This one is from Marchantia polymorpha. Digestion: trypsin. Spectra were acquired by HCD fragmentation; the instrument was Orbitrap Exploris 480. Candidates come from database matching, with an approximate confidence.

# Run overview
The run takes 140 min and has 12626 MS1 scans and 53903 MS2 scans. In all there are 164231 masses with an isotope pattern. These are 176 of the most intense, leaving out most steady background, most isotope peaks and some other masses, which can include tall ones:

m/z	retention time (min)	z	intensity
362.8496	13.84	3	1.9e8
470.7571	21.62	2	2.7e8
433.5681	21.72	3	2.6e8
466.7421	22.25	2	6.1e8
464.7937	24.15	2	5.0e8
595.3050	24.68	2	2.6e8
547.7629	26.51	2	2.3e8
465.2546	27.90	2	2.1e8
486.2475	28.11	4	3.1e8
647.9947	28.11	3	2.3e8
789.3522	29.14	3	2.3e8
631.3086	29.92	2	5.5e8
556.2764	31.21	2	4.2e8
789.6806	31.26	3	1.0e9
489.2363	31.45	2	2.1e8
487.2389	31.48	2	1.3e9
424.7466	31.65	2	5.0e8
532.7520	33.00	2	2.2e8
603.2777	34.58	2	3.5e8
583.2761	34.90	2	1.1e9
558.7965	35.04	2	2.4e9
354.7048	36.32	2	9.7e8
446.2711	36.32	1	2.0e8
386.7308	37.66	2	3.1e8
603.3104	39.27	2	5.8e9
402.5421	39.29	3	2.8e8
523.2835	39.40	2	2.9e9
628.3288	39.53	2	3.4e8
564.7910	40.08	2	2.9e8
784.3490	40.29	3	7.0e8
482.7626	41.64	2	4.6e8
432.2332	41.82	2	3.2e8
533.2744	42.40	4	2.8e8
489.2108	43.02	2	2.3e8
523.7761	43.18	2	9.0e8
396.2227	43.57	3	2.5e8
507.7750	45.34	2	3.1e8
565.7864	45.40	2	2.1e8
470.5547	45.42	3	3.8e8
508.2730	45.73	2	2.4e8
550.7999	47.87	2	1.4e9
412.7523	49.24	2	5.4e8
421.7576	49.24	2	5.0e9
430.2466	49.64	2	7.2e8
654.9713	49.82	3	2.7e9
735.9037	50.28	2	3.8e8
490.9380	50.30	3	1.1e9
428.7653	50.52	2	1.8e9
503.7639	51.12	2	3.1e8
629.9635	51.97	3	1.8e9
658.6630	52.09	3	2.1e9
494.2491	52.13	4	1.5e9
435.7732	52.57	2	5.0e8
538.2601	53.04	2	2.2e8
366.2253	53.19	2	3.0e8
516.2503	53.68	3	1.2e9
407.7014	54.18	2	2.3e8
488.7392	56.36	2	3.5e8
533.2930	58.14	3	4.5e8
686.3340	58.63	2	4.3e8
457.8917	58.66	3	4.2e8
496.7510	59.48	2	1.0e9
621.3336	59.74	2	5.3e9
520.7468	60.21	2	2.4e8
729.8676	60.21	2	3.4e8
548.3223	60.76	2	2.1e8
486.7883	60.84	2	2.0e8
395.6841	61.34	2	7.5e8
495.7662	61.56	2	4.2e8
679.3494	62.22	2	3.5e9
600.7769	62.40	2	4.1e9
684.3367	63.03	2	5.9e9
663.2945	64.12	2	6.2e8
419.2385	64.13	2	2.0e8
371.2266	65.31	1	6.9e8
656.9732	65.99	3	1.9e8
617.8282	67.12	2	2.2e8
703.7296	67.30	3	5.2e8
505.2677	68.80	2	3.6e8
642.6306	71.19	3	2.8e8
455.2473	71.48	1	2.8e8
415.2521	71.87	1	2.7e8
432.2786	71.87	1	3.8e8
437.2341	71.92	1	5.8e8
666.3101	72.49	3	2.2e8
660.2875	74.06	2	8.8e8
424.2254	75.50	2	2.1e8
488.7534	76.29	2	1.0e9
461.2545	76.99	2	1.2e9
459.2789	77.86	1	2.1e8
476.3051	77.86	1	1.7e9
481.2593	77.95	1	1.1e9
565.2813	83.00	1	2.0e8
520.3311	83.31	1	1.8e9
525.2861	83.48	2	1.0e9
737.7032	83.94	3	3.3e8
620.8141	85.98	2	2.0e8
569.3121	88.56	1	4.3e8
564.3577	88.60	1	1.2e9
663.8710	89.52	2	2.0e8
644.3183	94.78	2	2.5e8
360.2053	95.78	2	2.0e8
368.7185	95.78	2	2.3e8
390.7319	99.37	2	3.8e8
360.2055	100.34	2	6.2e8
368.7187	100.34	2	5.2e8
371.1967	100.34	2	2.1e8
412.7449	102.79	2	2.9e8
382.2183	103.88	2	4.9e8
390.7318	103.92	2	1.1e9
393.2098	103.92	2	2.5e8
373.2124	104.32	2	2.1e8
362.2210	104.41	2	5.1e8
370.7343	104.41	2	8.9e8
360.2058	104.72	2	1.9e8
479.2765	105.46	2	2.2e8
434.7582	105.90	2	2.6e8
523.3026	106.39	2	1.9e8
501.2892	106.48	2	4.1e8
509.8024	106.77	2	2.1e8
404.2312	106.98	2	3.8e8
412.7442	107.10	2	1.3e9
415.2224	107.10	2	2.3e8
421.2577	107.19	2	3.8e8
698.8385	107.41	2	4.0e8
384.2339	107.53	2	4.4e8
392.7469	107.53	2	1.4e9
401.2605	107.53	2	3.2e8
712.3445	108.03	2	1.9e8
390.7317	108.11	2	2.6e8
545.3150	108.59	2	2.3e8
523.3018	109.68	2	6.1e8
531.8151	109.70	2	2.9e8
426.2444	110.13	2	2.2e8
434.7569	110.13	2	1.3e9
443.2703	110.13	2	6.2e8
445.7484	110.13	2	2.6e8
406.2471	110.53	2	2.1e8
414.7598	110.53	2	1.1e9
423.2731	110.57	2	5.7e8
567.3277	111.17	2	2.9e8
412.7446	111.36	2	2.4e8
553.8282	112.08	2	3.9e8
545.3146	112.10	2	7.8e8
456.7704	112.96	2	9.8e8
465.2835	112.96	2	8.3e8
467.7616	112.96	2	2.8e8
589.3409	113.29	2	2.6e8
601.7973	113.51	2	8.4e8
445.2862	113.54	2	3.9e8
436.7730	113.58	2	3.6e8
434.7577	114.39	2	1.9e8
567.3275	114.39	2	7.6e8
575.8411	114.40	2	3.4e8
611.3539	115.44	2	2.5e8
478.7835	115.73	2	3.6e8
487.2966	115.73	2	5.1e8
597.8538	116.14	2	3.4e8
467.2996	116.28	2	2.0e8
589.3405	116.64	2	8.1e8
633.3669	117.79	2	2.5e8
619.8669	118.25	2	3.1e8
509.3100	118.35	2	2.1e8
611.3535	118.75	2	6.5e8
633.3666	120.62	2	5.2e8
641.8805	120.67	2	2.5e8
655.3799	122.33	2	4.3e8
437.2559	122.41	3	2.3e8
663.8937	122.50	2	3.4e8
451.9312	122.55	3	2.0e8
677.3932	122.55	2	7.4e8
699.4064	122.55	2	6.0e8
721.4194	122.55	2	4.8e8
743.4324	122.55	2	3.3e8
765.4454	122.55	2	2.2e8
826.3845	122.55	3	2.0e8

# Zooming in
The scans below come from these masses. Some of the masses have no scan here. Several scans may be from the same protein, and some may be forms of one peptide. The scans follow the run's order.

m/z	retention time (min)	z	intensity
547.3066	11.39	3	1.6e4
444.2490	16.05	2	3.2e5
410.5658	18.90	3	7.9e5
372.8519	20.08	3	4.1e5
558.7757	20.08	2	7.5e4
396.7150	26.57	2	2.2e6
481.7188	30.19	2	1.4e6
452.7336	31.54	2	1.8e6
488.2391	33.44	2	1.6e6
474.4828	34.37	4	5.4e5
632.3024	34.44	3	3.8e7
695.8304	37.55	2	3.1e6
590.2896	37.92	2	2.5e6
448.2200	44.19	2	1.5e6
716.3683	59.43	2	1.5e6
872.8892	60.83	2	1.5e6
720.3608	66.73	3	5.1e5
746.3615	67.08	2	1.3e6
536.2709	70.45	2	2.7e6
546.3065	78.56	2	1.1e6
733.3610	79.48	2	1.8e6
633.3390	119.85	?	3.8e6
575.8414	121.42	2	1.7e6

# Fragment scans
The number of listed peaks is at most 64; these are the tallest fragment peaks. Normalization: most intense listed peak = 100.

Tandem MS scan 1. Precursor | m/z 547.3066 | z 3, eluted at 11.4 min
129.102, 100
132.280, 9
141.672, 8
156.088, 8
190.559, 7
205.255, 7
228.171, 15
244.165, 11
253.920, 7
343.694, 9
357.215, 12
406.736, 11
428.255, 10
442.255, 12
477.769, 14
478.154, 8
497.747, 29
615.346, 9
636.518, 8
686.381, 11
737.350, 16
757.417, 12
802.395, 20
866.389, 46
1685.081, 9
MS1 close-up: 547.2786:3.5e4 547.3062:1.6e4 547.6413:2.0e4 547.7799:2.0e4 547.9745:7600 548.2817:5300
Best candidate: no confident match

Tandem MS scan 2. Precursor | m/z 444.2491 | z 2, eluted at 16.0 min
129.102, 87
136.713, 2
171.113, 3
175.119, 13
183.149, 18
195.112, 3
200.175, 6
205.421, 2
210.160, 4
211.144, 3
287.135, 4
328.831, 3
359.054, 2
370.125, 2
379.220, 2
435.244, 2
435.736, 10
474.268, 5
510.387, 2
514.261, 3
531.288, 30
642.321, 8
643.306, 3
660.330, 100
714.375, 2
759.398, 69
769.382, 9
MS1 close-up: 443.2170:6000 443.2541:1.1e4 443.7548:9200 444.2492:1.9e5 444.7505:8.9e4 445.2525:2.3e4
Best candidate: KVEGGLER
Reliability: 0.99
Annotated peaks:
ion	m/z
y1+	175.119
y4+	474.268
y5+	531.288
y6+	660.330
y7+	759.398
y2-NH3+	287.135
y5-NH3+	514.261
y6-H2O+	642.321
y6-NH3+	643.306
b2-H2O+	210.160
b2-NH3+	211.144
a2+	200.175
prec-H2O++	435.244
prec-NH3++	435.736
GL internal	171.113

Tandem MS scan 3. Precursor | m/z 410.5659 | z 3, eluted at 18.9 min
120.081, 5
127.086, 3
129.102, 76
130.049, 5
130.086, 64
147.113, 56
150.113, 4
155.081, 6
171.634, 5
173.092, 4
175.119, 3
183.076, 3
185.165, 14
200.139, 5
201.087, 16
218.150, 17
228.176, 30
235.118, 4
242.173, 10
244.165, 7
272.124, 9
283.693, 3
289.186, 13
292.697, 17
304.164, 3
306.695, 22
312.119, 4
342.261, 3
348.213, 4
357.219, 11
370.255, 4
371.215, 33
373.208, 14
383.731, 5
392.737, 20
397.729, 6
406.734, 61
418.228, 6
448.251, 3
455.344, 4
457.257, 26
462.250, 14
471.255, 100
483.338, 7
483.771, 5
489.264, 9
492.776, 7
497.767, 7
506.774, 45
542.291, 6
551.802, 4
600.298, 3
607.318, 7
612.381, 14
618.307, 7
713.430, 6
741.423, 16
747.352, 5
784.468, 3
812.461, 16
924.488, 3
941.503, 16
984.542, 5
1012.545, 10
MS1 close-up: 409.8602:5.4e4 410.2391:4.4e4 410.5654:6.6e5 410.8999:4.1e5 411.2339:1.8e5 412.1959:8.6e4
Best candidate: R(me)KALEEAEAAK
Reliability: 0.50
Other candidates: RK(me)ALEEAEAAK, probability 0.40
Same sequence; the site is what is uncertain.
Annotated peaks (top candidate):
ion	m/z
y1+	147.113
y2+	218.150
y3+	289.186
y4+	418.228
y5+	489.264
y6+	618.307
y7+	747.352
b2++	150.113
b3+	370.255
b4+	483.338
b4++	242.173
b5+	612.381
b5++	306.695
b6+	741.423
b6++	371.215
b7+	812.461
b7++	406.734
b8+	941.503
b8++	471.255
b9+	1012.545
b9++	506.774
b10++	542.291
y1-H2O+	129.102
y1-NH3+	130.086
y2-H2O+	200.139
y6-H2O+	600.298
b7-H2O++	397.729
b8-H2O++	462.250
b9-H2O++	497.767
a3+	342.261
a4+	455.344
a6+	713.430
a7+	784.468
a9+	984.542
EA-CO internal	173.092
EA-H2O internal	183.076
EA internal	201.087
AEA internal	272.124

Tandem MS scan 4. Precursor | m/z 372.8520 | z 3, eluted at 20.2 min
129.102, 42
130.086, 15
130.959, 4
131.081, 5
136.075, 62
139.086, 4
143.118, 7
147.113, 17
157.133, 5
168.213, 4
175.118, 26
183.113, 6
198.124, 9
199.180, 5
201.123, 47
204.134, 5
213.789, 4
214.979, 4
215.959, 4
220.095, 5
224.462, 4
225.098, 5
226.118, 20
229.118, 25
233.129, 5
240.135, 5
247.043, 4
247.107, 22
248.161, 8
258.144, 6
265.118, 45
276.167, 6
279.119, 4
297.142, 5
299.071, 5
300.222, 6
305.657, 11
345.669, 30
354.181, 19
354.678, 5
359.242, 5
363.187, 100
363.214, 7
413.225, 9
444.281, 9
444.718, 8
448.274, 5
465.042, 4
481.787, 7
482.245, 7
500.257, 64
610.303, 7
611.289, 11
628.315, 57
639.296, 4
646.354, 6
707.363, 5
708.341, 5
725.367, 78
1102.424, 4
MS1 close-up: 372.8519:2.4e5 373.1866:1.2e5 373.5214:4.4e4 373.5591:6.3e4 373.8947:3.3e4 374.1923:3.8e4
Best candidate: VEYPQSHTR
Reliability: 0.99
Annotated peaks:
ion	m/z
y1+	175.118
y2+	276.167
y3+	413.225
y4+	500.257
y5+	628.315
y6+	725.367
y6++	363.187
y7++	444.718
b2+	229.118
y4-H2O+	482.245
y5-H2O+	610.303
y5-NH3+	611.289
y5-H2O++	305.657
y6-H2O+	707.363
y6-NH3+	708.341
y6-H2O++	354.181
y6-NH3++	354.678
a2+	201.123
PQ-CO internal	198.124
SH internal	225.098
PQ internal	226.118
imm(Y)	136.075

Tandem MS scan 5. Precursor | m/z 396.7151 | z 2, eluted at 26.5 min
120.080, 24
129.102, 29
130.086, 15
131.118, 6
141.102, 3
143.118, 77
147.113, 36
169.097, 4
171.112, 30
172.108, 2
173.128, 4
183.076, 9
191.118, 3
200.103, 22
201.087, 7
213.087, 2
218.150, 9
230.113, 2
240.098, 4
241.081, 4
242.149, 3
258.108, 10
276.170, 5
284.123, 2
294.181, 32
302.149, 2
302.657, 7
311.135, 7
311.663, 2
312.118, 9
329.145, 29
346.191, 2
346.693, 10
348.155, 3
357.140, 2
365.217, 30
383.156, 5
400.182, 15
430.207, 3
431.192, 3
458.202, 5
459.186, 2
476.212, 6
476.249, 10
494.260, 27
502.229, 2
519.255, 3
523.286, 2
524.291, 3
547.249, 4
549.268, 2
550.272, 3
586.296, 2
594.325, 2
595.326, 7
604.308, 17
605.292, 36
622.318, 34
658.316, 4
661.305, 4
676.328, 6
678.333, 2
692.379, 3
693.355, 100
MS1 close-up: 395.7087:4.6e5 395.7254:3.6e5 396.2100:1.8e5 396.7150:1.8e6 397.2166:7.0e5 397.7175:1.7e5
Best candidate: VAQEAFK
Reliability: 0.99
Annotated peaks:
ion	m/z
y1+	147.113
y2+	294.181
y3+	365.217
y4+	494.260
y5+	622.318
y5++	311.663
y6+	693.355
b2+	171.112
y1-H2O+	129.102
y1-NH3+	130.086
y2-H2O+	276.170
y4-H2O+	476.249
y5-H2O+	604.308
y5-NH3+	605.292
y5-H2O++	302.657
y6-NH3+	676.328
a2+	143.118
AQ-CO internal	172.108
EA-H2O internal	183.076
AQ internal	200.103
EA internal	201.087
QE-CO internal	230.113
QE-H2O internal	240.098
QE internal	258.108
AQE-H2O internal	311.135
AQE internal	329.145
EAF internal	348.155
AQEA internal	400.182
QEAF internal	476.212
imm(F)	120.080

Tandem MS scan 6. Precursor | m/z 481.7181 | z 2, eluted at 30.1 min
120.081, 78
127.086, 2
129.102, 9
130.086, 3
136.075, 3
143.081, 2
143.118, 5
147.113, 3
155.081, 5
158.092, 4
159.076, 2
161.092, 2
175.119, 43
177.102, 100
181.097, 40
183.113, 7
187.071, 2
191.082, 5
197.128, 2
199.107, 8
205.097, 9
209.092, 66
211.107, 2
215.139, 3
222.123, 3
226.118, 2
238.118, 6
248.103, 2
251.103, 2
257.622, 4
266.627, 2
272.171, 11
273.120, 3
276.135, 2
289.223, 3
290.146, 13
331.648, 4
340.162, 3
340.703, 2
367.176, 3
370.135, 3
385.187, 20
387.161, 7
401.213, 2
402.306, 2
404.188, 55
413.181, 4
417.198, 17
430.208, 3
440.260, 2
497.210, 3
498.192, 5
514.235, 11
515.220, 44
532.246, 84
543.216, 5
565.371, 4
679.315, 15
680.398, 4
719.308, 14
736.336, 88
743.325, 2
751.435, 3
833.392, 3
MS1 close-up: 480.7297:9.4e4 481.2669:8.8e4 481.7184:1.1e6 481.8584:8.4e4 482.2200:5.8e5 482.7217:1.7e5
Best candidate: EPGFQNDR
Reliability: 0.99
Annotated peaks:
ion	m/z
y1+	175.119
y2+	290.146
y3+	404.188
y4+	532.246
y4++	266.627
y5+	679.315
y5++	340.162
y6+	736.336
y7+	833.392
y7++	417.198
y1-NH3+	158.092
y2-NH3+	273.120
y3-NH3+	387.161
y4-H2O+	514.235
y4-NH3+	515.220
y4-H2O++	257.622
y5-NH3++	331.648
y6-NH3+	719.308
b2-H2O+	209.092
b4-H2O+	413.181
a2+	199.107
PG-CO internal	127.086
PG internal	155.081
GF-CO internal	177.102
GF internal	205.097
FQ internal	276.135
PGFQ internal	430.208
imm(F)	120.081

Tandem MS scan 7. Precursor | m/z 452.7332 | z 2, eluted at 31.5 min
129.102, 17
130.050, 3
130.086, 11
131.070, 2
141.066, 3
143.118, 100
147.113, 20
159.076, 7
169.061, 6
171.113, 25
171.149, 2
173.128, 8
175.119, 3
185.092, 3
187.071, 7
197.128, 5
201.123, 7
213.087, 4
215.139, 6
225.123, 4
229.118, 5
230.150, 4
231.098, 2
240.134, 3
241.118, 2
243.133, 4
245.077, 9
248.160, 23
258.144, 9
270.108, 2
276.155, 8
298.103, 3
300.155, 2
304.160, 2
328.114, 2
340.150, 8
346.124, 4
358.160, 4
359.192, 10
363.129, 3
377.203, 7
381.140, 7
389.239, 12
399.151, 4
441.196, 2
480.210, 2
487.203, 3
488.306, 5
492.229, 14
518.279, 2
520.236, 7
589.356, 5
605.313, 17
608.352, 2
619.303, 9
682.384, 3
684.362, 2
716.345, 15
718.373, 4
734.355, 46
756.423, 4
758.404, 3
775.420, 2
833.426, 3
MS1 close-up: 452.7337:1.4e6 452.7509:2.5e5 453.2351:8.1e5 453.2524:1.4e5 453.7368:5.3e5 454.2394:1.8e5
Best candidate: AVELDETK
Reliability: 0.99
Annotated peaks:
ion	m/z
y1+	147.113
y2+	248.160
y3+	377.203
y4+	492.229
y5+	605.313
y6+	734.355
y7+	833.426
b2+	171.113
b3+	300.155
y1-H2O+	129.102
y1-NH3+	130.086
y2-H2O+	230.150
y3-H2O+	359.192
y6-H2O+	716.345
a2+	143.118
VE-CO internal	201.123
ET-H2O internal	213.087
EL-CO internal	215.139
EL-H2O internal	225.123
VE internal	229.118
ET internal	231.098
EL internal	243.133
DE internal	245.077
DET-H2O internal	328.114
ELD-H2O internal	340.150
DET internal	346.124
ELD internal	358.160
ELDE internal	487.203

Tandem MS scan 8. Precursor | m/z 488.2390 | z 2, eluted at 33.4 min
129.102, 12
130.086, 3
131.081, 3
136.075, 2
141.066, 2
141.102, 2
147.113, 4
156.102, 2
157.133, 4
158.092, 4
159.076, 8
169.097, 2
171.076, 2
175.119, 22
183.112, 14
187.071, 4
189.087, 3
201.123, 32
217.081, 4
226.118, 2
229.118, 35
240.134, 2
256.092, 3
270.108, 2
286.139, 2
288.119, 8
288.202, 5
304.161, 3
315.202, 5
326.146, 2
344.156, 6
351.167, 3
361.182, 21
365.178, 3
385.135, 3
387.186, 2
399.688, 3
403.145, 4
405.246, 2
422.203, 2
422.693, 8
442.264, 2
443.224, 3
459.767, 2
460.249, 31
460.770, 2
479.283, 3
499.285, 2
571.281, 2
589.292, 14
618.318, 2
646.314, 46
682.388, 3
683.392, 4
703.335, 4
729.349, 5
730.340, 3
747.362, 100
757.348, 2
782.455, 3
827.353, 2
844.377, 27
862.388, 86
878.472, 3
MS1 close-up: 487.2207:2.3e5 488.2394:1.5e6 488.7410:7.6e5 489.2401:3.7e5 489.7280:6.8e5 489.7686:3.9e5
Best candidate: IDTGEVGER
Reliability: 0.99
Annotated peaks:
ion	m/z
y1+	175.119
y2+	304.161
y3+	361.182
y4+	460.249
y5+	589.292
y6+	646.314
y7+	747.362
y8+	862.388
b2+	229.118
b4+	387.186
y1-NH3+	158.092
y3-NH3+	344.156
y4-NH3+	443.224
y5-H2O+	571.281
y7-H2O+	729.349
y7-NH3+	730.340
y7-H2O++	365.178
y8-H2O+	844.377
y8-H2O++	422.693
a2+	201.123
TG-CO internal	131.081
TG-H2O internal	141.066
TG internal	159.076
GE internal	187.071
DT-CO internal	189.087
DT internal	217.081
TGE-H2O internal	270.108
GEV internal	286.139
TGE internal	288.119
DTGE internal	403.145

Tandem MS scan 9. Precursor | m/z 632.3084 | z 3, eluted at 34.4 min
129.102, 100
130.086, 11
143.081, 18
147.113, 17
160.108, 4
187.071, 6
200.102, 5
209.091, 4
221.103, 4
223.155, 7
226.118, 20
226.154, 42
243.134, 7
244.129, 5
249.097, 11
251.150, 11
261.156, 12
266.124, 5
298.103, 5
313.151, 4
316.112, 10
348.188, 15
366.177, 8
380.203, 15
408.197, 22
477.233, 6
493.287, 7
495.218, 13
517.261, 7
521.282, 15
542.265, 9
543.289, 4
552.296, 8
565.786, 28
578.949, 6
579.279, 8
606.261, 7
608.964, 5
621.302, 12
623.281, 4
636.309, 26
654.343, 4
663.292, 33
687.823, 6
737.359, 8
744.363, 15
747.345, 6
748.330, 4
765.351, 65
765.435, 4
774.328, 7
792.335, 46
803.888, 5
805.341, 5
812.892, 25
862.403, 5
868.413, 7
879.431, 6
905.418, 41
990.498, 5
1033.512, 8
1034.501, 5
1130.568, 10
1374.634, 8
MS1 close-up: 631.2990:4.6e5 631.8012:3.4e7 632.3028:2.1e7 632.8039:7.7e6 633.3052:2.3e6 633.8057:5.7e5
Best candidate: AAQHLDEPKLEGEESNK
Reliability: 0.99
Annotated peaks:
ion	m/z
y1+	147.113
y2+	261.156
y3+	348.188
y4+	477.233
y6+	663.292
y7+	792.335
y8+	905.418
y9+	1033.512
y9++	517.261
y10+	1130.568
y10++	565.786
y12+	1374.634
y12++	687.823
y13++	744.363
y14++	812.892
y14+++	542.265
b2+	143.081
b4+	408.197
b5+	521.282
b6+	636.309
b7+	765.351
b8+	862.403
b9+	990.498
b10++	552.296
y1-H2O+	129.102
y1-NH3+	130.086
y2-NH3+	244.129
y7-H2O+	774.328
y11-H2O++	621.302
y14-H2O++	803.888
y15-NH3++	868.413
b7-H2O+	747.345
b7-NH3+	748.330
b10-H2O++	543.289
a4+	380.203
a5+	493.287
a7+	737.359
EG internal	187.071
AQ internal	200.102
HL-CO internal	223.155
PK internal	226.154
LE internal	243.134
HL internal	251.150
QH internal	266.124
EGE-H2O internal	298.103
EGE internal	316.112
HLD internal	366.177
HLDE internal	495.218
PKLEGE internal	654.343

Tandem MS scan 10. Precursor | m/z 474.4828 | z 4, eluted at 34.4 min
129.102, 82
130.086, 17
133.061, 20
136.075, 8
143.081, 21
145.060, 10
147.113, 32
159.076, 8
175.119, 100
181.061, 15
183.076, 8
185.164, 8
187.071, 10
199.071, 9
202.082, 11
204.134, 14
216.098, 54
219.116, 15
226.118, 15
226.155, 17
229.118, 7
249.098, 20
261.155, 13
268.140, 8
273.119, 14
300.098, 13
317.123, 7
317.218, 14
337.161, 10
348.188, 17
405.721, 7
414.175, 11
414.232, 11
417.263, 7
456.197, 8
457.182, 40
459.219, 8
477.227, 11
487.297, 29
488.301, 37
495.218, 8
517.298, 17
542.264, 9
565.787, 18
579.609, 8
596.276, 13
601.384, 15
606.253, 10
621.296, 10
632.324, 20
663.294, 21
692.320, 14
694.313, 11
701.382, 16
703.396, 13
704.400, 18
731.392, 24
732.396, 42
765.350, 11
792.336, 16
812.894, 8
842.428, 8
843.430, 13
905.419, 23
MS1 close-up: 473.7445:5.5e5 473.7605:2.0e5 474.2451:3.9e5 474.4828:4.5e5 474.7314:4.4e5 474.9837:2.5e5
Same neutral mass as scan 9, in a different charge state and at about the same time. Shared peaks include that scan's y3+, y4+, y6+, y7+, y8+, y10++, y14++ and y14+++.
Best candidate: AAQHLDEPKLEGEESNK
Reliability: 0.99
Annotated peaks:
ion	m/z
y1+	147.113
y2+	261.155
y3+	348.188
y4+	477.227
y6+	663.294
y7+	792.336
y8+	905.419
y10++	565.787
y14++	812.894
y14+++	542.264
b2+	143.081
b7+	765.350
y1-H2O+	129.102
y1-NH3+	130.086
y4-H2O+	459.219
AQH internal	337.161
HLDE internal	495.218
Probably co-isolated: SQVDAELGK/2 at m/z 473.74, with y2+ 204.134, b2+ 216.098, y3+ 317.218, y5+ 517.298, y6+ 632.324, y7+ 731.392

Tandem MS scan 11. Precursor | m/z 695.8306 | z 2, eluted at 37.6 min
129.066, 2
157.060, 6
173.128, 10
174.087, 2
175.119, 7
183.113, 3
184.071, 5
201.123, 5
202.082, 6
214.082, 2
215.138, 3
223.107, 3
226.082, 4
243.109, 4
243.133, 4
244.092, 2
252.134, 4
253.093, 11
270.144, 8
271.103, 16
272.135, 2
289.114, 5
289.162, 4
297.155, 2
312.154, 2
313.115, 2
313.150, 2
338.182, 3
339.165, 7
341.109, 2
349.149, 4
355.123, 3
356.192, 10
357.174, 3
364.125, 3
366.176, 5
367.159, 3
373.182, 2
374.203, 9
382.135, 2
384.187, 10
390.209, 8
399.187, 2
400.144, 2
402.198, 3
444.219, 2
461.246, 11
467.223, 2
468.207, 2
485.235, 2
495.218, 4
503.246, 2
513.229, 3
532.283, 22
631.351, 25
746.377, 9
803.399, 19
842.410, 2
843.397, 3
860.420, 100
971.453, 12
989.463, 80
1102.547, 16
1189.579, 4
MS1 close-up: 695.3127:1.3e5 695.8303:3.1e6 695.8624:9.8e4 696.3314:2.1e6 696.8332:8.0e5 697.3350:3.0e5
Best candidate: GGSSLEGGDVAATNR
Reliability: 0.99
Annotated peaks:
ion	m/z
y1+	175.119
y2+	289.162
y3+	390.209
y4+	461.246
y5+	532.283
y6+	631.351
y7+	746.377
y8+	803.399
y9+	860.420
y10+	989.463
y11+	1102.547
y12+	1189.579
b3+	202.082
b4+	289.114
b5+	402.198
y2-NH3+	272.135
y3-NH3+	373.182
y4-NH3+	444.219
y9-H2O+	842.410
y9-NH3+	843.397
y10-H2O+	971.453
b3-H2O+	184.071
b4-H2O+	271.103
b5-H2O+	384.187
b6-H2O+	513.229
a3+	174.087
a5+	374.203
SL-CO internal	173.128
SL-H2O internal	183.113
SL internal	201.123
LE-CO internal	215.138
EGG-H2O internal	226.082
LE internal	243.133
EGG internal	244.092
LEGG internal	357.174

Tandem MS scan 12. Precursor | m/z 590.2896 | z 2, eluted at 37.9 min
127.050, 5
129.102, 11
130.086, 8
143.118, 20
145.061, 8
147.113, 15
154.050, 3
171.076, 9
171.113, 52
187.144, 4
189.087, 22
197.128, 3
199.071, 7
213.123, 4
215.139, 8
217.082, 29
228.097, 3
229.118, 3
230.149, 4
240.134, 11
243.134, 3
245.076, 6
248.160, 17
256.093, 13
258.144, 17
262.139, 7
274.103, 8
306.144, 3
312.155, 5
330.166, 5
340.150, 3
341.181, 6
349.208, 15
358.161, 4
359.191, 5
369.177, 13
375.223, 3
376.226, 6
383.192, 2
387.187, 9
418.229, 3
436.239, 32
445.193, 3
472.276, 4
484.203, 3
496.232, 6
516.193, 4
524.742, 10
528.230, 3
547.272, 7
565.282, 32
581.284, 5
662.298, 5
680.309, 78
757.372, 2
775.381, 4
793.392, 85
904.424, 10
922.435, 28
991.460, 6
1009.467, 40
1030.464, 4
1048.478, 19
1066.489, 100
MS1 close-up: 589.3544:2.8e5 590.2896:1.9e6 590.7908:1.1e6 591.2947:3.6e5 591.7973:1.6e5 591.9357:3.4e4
Best candidate: LGSELDESTTK
Reliability: 0.99
Annotated peaks:
ion	m/z
y1+	147.113
y2+	248.160
y3+	349.208
y4+	436.239
y5+	565.282
y6+	680.309
y7+	793.392
y8+	922.435
y9+	1009.467
y10+	1066.489
b2+	171.113
b3+	258.144
b4+	387.187
y1-H2O+	129.102
y1-NH3+	130.086
y4-H2O+	418.229
y5-H2O+	547.272
y6-H2O+	662.298
y7-H2O+	775.381
y8-H2O+	904.424
y9-H2O+	991.460
y9-H2O++	496.232
y10-H2O+	1048.478
y10-H2O++	524.742
b3-H2O+	240.134
b4-H2O+	369.177
a2+	143.118
a3+	230.149
a4+	359.191
prec-H2O++	581.284
GS-H2O internal	127.050
GS internal	145.061
ST-H2O internal	171.076
ST internal	189.087
SE-H2O internal	199.071
EL-CO internal	215.139
SE internal	217.082
LD internal	229.118
EL internal	243.134
DE internal	245.076
GSE-H2O internal	256.093
GSE internal	274.103
SEL-H2O internal	312.155
SEL internal	330.166
ELD-H2O internal	340.150
ELD internal	358.161
SELD internal	445.193

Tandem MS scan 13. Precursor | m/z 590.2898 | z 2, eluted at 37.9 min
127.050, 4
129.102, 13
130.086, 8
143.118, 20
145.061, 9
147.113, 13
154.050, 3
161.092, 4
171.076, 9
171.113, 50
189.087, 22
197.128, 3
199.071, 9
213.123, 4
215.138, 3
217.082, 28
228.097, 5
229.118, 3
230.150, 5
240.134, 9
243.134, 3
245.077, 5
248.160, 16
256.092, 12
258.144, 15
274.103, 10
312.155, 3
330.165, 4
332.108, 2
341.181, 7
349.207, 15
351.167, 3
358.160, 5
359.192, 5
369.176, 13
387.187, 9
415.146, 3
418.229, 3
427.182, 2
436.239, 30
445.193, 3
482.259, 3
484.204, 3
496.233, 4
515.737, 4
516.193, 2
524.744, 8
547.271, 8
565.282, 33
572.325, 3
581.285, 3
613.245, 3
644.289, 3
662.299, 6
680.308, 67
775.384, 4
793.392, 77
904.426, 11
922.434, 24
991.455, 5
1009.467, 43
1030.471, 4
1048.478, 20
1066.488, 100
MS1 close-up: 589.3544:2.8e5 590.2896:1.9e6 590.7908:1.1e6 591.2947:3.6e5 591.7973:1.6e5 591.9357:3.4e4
The same precursor as scan 12 and at about the same time. Recurring here: that scan's y3+, y4+, y5+, y6+, y7+, y8+, y9+ and y10+.
Best candidate: LGSELDESTTK
Reliability: 0.99
Annotated peaks:
ion	m/z
y1+	147.113
y2+	248.160
y3+	349.207
y4+	436.239
y5+	565.282
y6+	680.308
y7+	793.392
y8+	922.434
y9+	1009.467
y10+	1066.488
b2+	171.113
b3+	258.144
b4+	387.187
y1-H2O+	129.102
y1-NH3+	130.086
y4-H2O+	418.229
y5-H2O+	547.271
y6-H2O+	662.299
y7-H2O+	775.384
y8-H2O+	904.426
y9-H2O+	991.455
y9-H2O++	496.233
y10-H2O+	1048.478
y10-H2O++	524.744
b3-H2O+	240.134
b4-H2O+	369.176
b5-H2O+	482.259
a2+	143.118
a3+	230.150
a4+	359.192
prec-H2O++	581.285
GS-H2O internal	127.050
GS internal	145.061
ST-CO internal	161.092
ST-H2O internal	171.076
ST internal	189.087
SE-H2O internal	199.071
EL-CO internal	215.138
SE internal	217.082
LD internal	229.118
EL internal	243.134
DE internal	245.077
GSE-H2O internal	256.092
GSE internal	274.103
SEL-H2O internal	312.155
SEL internal	330.165
DES internal	332.108
ELD internal	358.160
SELD internal	445.193

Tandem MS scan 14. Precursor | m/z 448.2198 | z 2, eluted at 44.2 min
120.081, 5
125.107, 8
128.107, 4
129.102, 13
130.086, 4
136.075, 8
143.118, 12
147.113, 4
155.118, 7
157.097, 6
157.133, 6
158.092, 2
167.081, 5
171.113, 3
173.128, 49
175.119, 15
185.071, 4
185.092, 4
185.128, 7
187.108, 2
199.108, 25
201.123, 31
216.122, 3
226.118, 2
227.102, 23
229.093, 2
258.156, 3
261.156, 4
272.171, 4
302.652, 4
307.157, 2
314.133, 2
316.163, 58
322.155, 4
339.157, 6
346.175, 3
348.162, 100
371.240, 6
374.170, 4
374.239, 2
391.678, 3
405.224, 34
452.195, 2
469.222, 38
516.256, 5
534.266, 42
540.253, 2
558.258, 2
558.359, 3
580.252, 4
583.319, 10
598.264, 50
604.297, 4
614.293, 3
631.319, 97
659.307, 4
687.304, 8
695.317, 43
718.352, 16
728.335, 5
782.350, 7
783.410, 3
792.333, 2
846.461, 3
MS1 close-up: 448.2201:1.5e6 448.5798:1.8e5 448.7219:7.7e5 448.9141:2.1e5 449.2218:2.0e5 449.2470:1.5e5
Best candidate: LSPEFM(ox)R
Reliability: 0.99
Annotated peaks:
ion	m/z
y1+	175.119
y2+	322.155
y3+	469.222
y4+	598.264
y5+	695.317
y5++	348.162
y6+	782.350
y6++	391.678
b2+	201.123
y1-NH3+	158.092
y2-CH4SO+	258.156
y3-CH4SO+	405.224
y3-NH3+	452.195
y4-CH4SO+	534.266
y4-H2O+	580.252
y5-CH4SO+	631.319
y5-CH4SO++	316.163
y5-H2O++	339.157
y6-CH4SO+	718.352
a2+	173.128
SP-CO internal	157.097
SP-H2O internal	167.081
SP internal	185.092
PE-CO internal	199.108
PE internal	227.102
SPE internal	314.133
PEF internal	374.170
imm(F)	120.081

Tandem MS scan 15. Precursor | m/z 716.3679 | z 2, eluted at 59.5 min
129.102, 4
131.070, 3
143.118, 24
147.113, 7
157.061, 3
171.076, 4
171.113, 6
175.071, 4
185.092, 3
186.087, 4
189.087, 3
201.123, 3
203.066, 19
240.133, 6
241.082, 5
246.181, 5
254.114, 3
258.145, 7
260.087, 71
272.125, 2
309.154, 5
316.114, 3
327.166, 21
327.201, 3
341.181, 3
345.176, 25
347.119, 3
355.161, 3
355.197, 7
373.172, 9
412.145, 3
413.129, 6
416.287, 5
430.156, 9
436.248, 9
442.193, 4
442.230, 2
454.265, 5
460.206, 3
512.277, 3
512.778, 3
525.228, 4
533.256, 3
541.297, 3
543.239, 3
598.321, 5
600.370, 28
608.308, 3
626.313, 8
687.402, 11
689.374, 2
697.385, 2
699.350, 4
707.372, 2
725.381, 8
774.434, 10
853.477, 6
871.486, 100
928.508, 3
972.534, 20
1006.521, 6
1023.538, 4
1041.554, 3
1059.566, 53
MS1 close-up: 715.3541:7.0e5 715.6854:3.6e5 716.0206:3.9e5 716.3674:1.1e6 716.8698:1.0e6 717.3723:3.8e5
Best candidate: SDGISTPSSPSGLVK
Reliability: 0.99
Annotated peaks:
ion	m/z
y1+	147.113
y2+	246.181
y4+	416.287
y6+	600.370
y7+	687.402
y8+	774.434
y9+	871.486
y9++	436.248
y10+	972.534
y11+	1059.566
b2+	203.066
b3+	260.087
b4+	373.172
b5+	460.206
y1-H2O+	129.102
y9-H2O+	853.477
y11-H2O+	1041.554
b4-H2O+	355.161
b5-H2O+	442.193
b6-H2O+	543.239
a2+	175.071
a4+	345.176
GI-CO internal	143.118
ST-H2O internal	171.076
GI internal	171.113
PS internal	185.092
ST internal	189.087
IS internal	201.123
GIS-H2O internal	240.133
PSS-H2O internal	254.114
GIS internal	258.145
PSS internal	272.125
PSGL internal	355.197
PSGLV internal	454.265

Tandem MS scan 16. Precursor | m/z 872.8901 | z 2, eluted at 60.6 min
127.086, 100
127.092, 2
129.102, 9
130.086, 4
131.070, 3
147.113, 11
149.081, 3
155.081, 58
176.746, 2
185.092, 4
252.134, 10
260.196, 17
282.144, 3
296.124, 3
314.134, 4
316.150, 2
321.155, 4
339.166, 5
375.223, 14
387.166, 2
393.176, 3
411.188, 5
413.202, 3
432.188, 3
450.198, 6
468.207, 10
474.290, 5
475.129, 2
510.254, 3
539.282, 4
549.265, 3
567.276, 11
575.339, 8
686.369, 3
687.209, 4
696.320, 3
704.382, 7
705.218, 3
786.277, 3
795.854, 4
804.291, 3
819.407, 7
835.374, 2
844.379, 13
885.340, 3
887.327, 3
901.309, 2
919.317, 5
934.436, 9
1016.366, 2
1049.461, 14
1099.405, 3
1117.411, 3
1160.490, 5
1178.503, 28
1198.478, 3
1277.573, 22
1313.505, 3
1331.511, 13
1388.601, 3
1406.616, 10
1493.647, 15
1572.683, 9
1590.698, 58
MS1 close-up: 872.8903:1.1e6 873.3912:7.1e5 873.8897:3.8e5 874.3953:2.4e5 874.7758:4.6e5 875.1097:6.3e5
Best candidate: GPPSEVEDDDETVDLK
Reliability: 0.99
Annotated peaks:
ion	m/z
y1+	147.113
y2+	260.196
y3+	375.223
y4+	474.290
y5+	575.339
y6+	704.382
y7+	819.407
y8+	934.436
y9+	1049.461
y10+	1178.503
y11+	1277.573
y12+	1406.616
y13+	1493.647
y14+	1590.698
y14++	795.854
y15++	844.379
b2+	155.081
b3+	252.134
b4+	339.166
b5+	468.207
b6+	567.276
b7+	696.320
y1-H2O+	129.102
y1-NH3+	130.086
y6-H2O+	686.369
y10-H2O+	1160.490
y12-H2O+	1388.601
y14-H2O+	1572.683
y15-H2O++	835.374
b4-H2O+	321.155
b5-H2O+	450.198
b6-H2O+	549.265
a2+	127.086
a6+	539.282
PS internal	185.092
PPS internal	282.144
PSE-H2O internal	296.124
PSE internal	314.134
SEV internal	316.150
PPSE internal	411.188
PSEV internal	413.202
EDDD internal	475.129
PPSEV internal	510.254

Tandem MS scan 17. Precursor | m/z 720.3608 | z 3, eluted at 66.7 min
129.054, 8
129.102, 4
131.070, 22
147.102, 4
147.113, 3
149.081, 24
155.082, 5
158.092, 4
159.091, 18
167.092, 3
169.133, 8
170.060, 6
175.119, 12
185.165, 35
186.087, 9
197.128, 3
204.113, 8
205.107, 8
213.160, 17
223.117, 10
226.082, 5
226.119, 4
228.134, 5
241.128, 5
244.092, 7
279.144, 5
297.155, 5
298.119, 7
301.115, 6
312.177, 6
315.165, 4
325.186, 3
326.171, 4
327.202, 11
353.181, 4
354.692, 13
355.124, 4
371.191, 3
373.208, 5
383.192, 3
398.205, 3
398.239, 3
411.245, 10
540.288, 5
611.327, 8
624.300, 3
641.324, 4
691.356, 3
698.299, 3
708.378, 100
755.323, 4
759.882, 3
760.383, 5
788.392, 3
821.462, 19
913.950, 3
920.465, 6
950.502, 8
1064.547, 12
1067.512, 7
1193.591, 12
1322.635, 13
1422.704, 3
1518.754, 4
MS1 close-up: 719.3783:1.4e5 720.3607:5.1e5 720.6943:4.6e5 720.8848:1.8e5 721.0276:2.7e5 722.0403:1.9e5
Best candidate: VLNADAGPVEENELPAEVHR
Reliability: 0.99
Annotated peaks:
ion	m/z
y1+	175.119
y2+	312.177
y3+	411.245
y4+	540.288
y5+	611.327
y6+	708.378
y6++	354.692
y7+	821.462
y8+	950.502
y9+	1064.547
y10+	1193.591
y11+	1322.635
y13+	1518.754
y13++	759.882
y14++	788.392
b2+	213.160
b3+	327.202
b4+	398.239
b7+	641.324
y1-NH3+	158.092
y6-NH3+	691.356
b7-NH3+	624.300
a2+	185.165
GP internal	155.082
PV-CO internal	169.133
NA internal	186.087
PV internal	197.128
EN-H2O internal	226.082
AGP internal	226.119
LN internal	228.134
EN internal	244.092
NAD internal	301.115
AGPV internal	325.186
PVE internal	326.171
GPVE internal	383.192
PVEENE internal	698.299
y13++ iso1	760.383

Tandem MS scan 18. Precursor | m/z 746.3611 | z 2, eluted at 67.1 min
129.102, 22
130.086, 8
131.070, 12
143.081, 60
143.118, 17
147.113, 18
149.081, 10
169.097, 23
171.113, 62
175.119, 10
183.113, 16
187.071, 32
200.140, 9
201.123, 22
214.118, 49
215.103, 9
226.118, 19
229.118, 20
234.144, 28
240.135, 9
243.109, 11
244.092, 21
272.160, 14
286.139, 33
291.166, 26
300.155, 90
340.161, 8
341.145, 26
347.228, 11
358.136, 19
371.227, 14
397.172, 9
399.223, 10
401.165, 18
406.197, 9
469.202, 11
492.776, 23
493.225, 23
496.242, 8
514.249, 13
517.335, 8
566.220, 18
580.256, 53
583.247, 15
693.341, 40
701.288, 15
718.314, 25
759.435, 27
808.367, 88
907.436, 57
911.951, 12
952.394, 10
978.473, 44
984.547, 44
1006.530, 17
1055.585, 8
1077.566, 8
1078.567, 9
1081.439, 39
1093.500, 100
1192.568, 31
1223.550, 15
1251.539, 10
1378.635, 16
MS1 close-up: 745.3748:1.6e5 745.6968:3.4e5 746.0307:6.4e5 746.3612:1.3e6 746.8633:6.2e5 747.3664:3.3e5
Best candidate: LGEVDAVDLSSDGSK
Reliability: 0.99
Annotated peaks:
ion	m/z
y1+	147.113
y2+	234.144
y3+	291.166
y4+	406.197
y5+	493.225
y6+	580.256
y7+	693.341
y8+	808.367
y9+	907.436
y10+	978.473
y11+	1093.500
y12+	1192.568
y14+	1378.635
b2+	171.113
b3+	300.155
b4+	399.223
b5+	514.249
y1-H2O+	129.102
y1-NH3+	130.086
b5-H2O+	496.242
a2+	143.118
a3+	272.160
a4+	371.227
LS-H2O internal	183.113
GE internal	187.071
LS internal	201.123
VD internal	215.103
EV internal	229.118
GEV internal	286.139
GEVD internal	401.165

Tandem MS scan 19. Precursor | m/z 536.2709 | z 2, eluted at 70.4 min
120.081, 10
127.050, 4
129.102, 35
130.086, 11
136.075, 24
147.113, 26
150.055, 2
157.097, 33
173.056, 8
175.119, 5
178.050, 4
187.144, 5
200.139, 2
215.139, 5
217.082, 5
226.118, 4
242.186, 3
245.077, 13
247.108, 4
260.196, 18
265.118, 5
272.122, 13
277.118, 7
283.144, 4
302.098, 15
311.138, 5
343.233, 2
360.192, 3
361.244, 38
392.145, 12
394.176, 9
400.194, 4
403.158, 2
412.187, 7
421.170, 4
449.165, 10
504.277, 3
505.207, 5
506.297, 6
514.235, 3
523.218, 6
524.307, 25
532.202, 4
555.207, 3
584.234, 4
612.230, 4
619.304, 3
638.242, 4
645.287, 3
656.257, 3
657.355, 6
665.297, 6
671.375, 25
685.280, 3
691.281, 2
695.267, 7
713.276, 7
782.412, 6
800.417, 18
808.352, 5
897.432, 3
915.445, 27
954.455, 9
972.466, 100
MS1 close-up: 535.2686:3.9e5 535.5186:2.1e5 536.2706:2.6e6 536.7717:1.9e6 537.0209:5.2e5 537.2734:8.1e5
Best candidate: VGDEFYTLK
Reliability: 0.99
Annotated peaks:
ion	m/z
y1+	147.113
y2+	260.196
y3+	361.244
y4+	524.307
y5+	671.375
y6+	800.417
y7+	915.445
y8+	972.466
b2+	157.097
b3+	272.122
y1-NH3+	130.086
y2-H2O+	242.186
y3-H2O+	343.233
y4-H2O+	506.297
y6-H2O+	782.412
y7-H2O+	897.432
y8-H2O+	954.455
a2+	129.102
GD internal	173.056
TL-CO internal	187.144
TL internal	215.139
DE-CO internal	217.082
DE internal	245.077
YT-H2O internal	247.108
YT internal	265.118
EF internal	277.118
FY-CO internal	283.144
GDE internal	302.098
FY internal	311.138
DEF internal	392.145
FYT-H2O internal	394.176
FYT internal	412.187
GDEF internal	449.165
DEFY internal	555.207
imm(F)	120.081
imm(Y)	136.075

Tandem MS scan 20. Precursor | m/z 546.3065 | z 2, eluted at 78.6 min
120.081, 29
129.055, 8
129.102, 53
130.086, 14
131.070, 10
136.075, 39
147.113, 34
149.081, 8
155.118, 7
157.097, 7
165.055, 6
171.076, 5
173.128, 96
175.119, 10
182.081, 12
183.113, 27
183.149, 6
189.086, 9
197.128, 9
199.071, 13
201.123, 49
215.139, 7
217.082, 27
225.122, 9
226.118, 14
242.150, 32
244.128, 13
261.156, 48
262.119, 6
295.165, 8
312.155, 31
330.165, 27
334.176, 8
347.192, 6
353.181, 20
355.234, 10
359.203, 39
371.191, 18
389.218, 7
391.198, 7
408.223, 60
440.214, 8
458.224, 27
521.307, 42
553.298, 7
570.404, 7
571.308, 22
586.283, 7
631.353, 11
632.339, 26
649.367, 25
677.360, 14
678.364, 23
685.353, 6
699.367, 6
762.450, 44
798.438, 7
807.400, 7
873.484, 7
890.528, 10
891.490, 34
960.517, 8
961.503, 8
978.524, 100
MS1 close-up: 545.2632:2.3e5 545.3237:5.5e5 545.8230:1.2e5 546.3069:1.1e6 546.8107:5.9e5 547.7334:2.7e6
Best candidate: ISELQLFNK
Reliability: 0.99
Annotated peaks:
ion	m/z
y1+	147.113
y2+	261.156
y3+	408.223
y4+	521.307
y5+	649.367
y6+	762.450
y7+	891.490
y8+	978.524
b2+	201.123
b3+	330.165
b5+	571.308
y1-H2O+	129.102
y1-NH3+	130.086
y2-NH3+	244.128
y3-NH3+	391.198
y5-NH3+	632.339
y7-H2O+	873.484
y8-H2O+	960.517
y8-NH3+	961.503
b2-H2O+	183.113
b3-H2O+	312.155
b5-H2O+	553.298
a2+	173.128
SE-CO internal	189.086
SE-H2O internal	199.071
SE internal	217.082
LQ internal	242.150
FN internal	262.119
ELQ-H2O internal	353.181
LQL internal	355.234
ELQ internal	371.191
QLF internal	389.218
SELQ internal	458.224
imm(F)	120.081

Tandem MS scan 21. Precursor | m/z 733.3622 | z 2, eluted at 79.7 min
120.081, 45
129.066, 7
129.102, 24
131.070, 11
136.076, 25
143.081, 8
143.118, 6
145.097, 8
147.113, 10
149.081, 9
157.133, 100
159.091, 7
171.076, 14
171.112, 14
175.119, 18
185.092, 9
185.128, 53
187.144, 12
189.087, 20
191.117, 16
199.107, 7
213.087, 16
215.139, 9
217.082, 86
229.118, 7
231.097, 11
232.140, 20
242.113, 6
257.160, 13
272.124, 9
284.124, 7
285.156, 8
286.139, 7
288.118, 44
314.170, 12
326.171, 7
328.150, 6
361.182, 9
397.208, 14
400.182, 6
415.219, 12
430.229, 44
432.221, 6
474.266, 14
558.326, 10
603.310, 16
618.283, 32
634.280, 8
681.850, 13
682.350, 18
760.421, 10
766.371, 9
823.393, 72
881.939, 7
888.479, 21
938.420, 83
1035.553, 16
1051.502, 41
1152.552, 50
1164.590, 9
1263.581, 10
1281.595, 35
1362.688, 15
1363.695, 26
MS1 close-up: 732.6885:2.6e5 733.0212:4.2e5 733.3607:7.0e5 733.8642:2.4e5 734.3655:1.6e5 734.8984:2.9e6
Best candidate: AIETLDGYELEGR
Reliability: 0.99
Annotated peaks:
ion	m/z
y1+	175.119
y2+	232.140
y3+	361.182
y4+	474.266
y5+	603.310
y6+	766.371
y7+	823.393
y8+	938.420
y9+	1051.502
y10+	1152.552
y11+	1281.595
b2+	185.128
b3+	314.170
b4+	415.219
y11-H2O+	1263.581
b4-H2O+	397.208
a2+	157.133
TL-CO internal	187.144
ET-H2O internal	213.087
TL internal	215.139
LD internal	229.118
ET internal	231.097
LDG internal	286.139
imm(Y)	136.076

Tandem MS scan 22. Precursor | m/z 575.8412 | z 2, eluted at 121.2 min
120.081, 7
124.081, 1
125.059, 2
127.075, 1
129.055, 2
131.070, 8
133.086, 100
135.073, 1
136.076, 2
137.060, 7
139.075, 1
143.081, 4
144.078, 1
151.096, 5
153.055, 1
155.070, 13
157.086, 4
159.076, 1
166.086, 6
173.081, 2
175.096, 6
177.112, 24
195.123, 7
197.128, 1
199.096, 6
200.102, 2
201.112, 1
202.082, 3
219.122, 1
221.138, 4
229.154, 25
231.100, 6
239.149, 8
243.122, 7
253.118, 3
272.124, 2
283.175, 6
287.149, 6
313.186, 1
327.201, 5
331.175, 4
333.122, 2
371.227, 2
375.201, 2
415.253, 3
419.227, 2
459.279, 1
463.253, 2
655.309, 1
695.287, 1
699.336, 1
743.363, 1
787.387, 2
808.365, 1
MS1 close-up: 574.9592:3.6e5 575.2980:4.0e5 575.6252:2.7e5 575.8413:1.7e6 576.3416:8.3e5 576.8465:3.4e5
Best candidate: not identified

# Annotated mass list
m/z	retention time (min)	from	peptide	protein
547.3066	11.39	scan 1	unknown	-
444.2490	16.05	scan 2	KVEGGLER	AAA+ ATPase domain-containing protein (A0A176WA38)
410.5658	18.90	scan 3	R(me)KALEEAEAAK (site uncertain)	Coiled-coil domain-containing protein 47 (A0A176WFX9)
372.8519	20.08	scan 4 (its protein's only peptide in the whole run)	VEYPQSHTR	Protein kinase domain-containing protein (A0A176W739) (rests on one peptide)
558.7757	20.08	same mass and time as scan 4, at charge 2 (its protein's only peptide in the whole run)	VEYPQSHTR	Protein kinase domain-containing protein (A0A176W739) (rests on one peptide)
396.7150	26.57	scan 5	VAQEAFK	Coiled-coil domain-containing protein 47 (A0A176WFX9)
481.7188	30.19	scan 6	EPGFQNDR	Coiled-coil domain-containing protein 47 (A0A176WFX9)
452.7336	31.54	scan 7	AVELDETK	RRM domain-containing protein (A0A176WTC8)
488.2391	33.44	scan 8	IDTGEVGER	AAA+ ATPase domain-containing protein (A0A176WA38)
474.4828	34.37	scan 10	AAQHLDEPKLEGEESNK	phosphatidate cytidylyltransferase (A0A176WFS4)
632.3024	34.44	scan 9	AAQHLDEPKLEGEESNK	phosphatidate cytidylyltransferase (A0A176WFS4)
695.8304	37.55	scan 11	GGSSLEGGDVAATNR	AAA+ ATPase domain-containing protein (A0A176WA38)
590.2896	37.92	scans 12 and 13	LGSELDESTTK	AAA+ ATPase domain-containing protein (A0A176WA38)
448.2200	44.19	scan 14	LSPEFM(ox)R	Coiled-coil domain-containing protein 47 (A0A176WFX9)
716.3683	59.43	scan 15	SDGISTPSSPSGLVK	Coiled-coil domain-containing protein 47 (A0A176WFX9)
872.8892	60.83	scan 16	GPPSEVEDDDETVDLK	Coiled-coil domain-containing protein 47 (A0A176WFX9)
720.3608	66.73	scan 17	VLNADAGPVEENELPAEVHR	phosphatidate cytidylyltransferase (A0A176WFS4)
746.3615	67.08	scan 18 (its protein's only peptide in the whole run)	LGEVDAVDLSSDGSK	Glutaredoxin domain-containing protein (A0A176WA22) (rests on one peptide)
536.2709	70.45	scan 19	VGDEFYTLK	AAA+ ATPase domain-containing protein (A0A176WA38)
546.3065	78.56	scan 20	ISELQLFNK	AAA+ ATPase domain-containing protein (A0A176WA38)
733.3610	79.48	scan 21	AIETLDGYELEGR	RRM domain-containing protein (A0A176WTC8)
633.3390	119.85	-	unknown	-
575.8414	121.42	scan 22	unknown	-

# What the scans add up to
- Scans 2, 8, 11, 12, 13, 19 and 20: 6 peptides of AAA+ ATPase domain-containing protein (AXG93_3893s1160, A0A176WA38). These scans cover residues 174-182, 214-224, 281-289, 1085-1093 and 1121-1143 of its 1171 residues.
- Scans 3, 5, 6, 14, 15 and 16: 6 peptides of Coiled-coil domain-containing protein 47 (AXG93_4421s1320, A0A176WFX9). These scans cover residues 80-118, 445-451 and 469-486 of its 510 residues.
- Scans 7 and 21: 2 peptides of RRM domain-containing protein (AXG93_4225s1560, A0A176WTC8). These scans cover residues 74-81 and 166-178 of its 332 residues.
- Scans 9, 10 and 17: 2 peptides of phosphatidate cytidylyltransferase (AXG93_4421s1180, A0A176WFS4). These scans cover residues 133-152 and 157-173 of its 516 residues.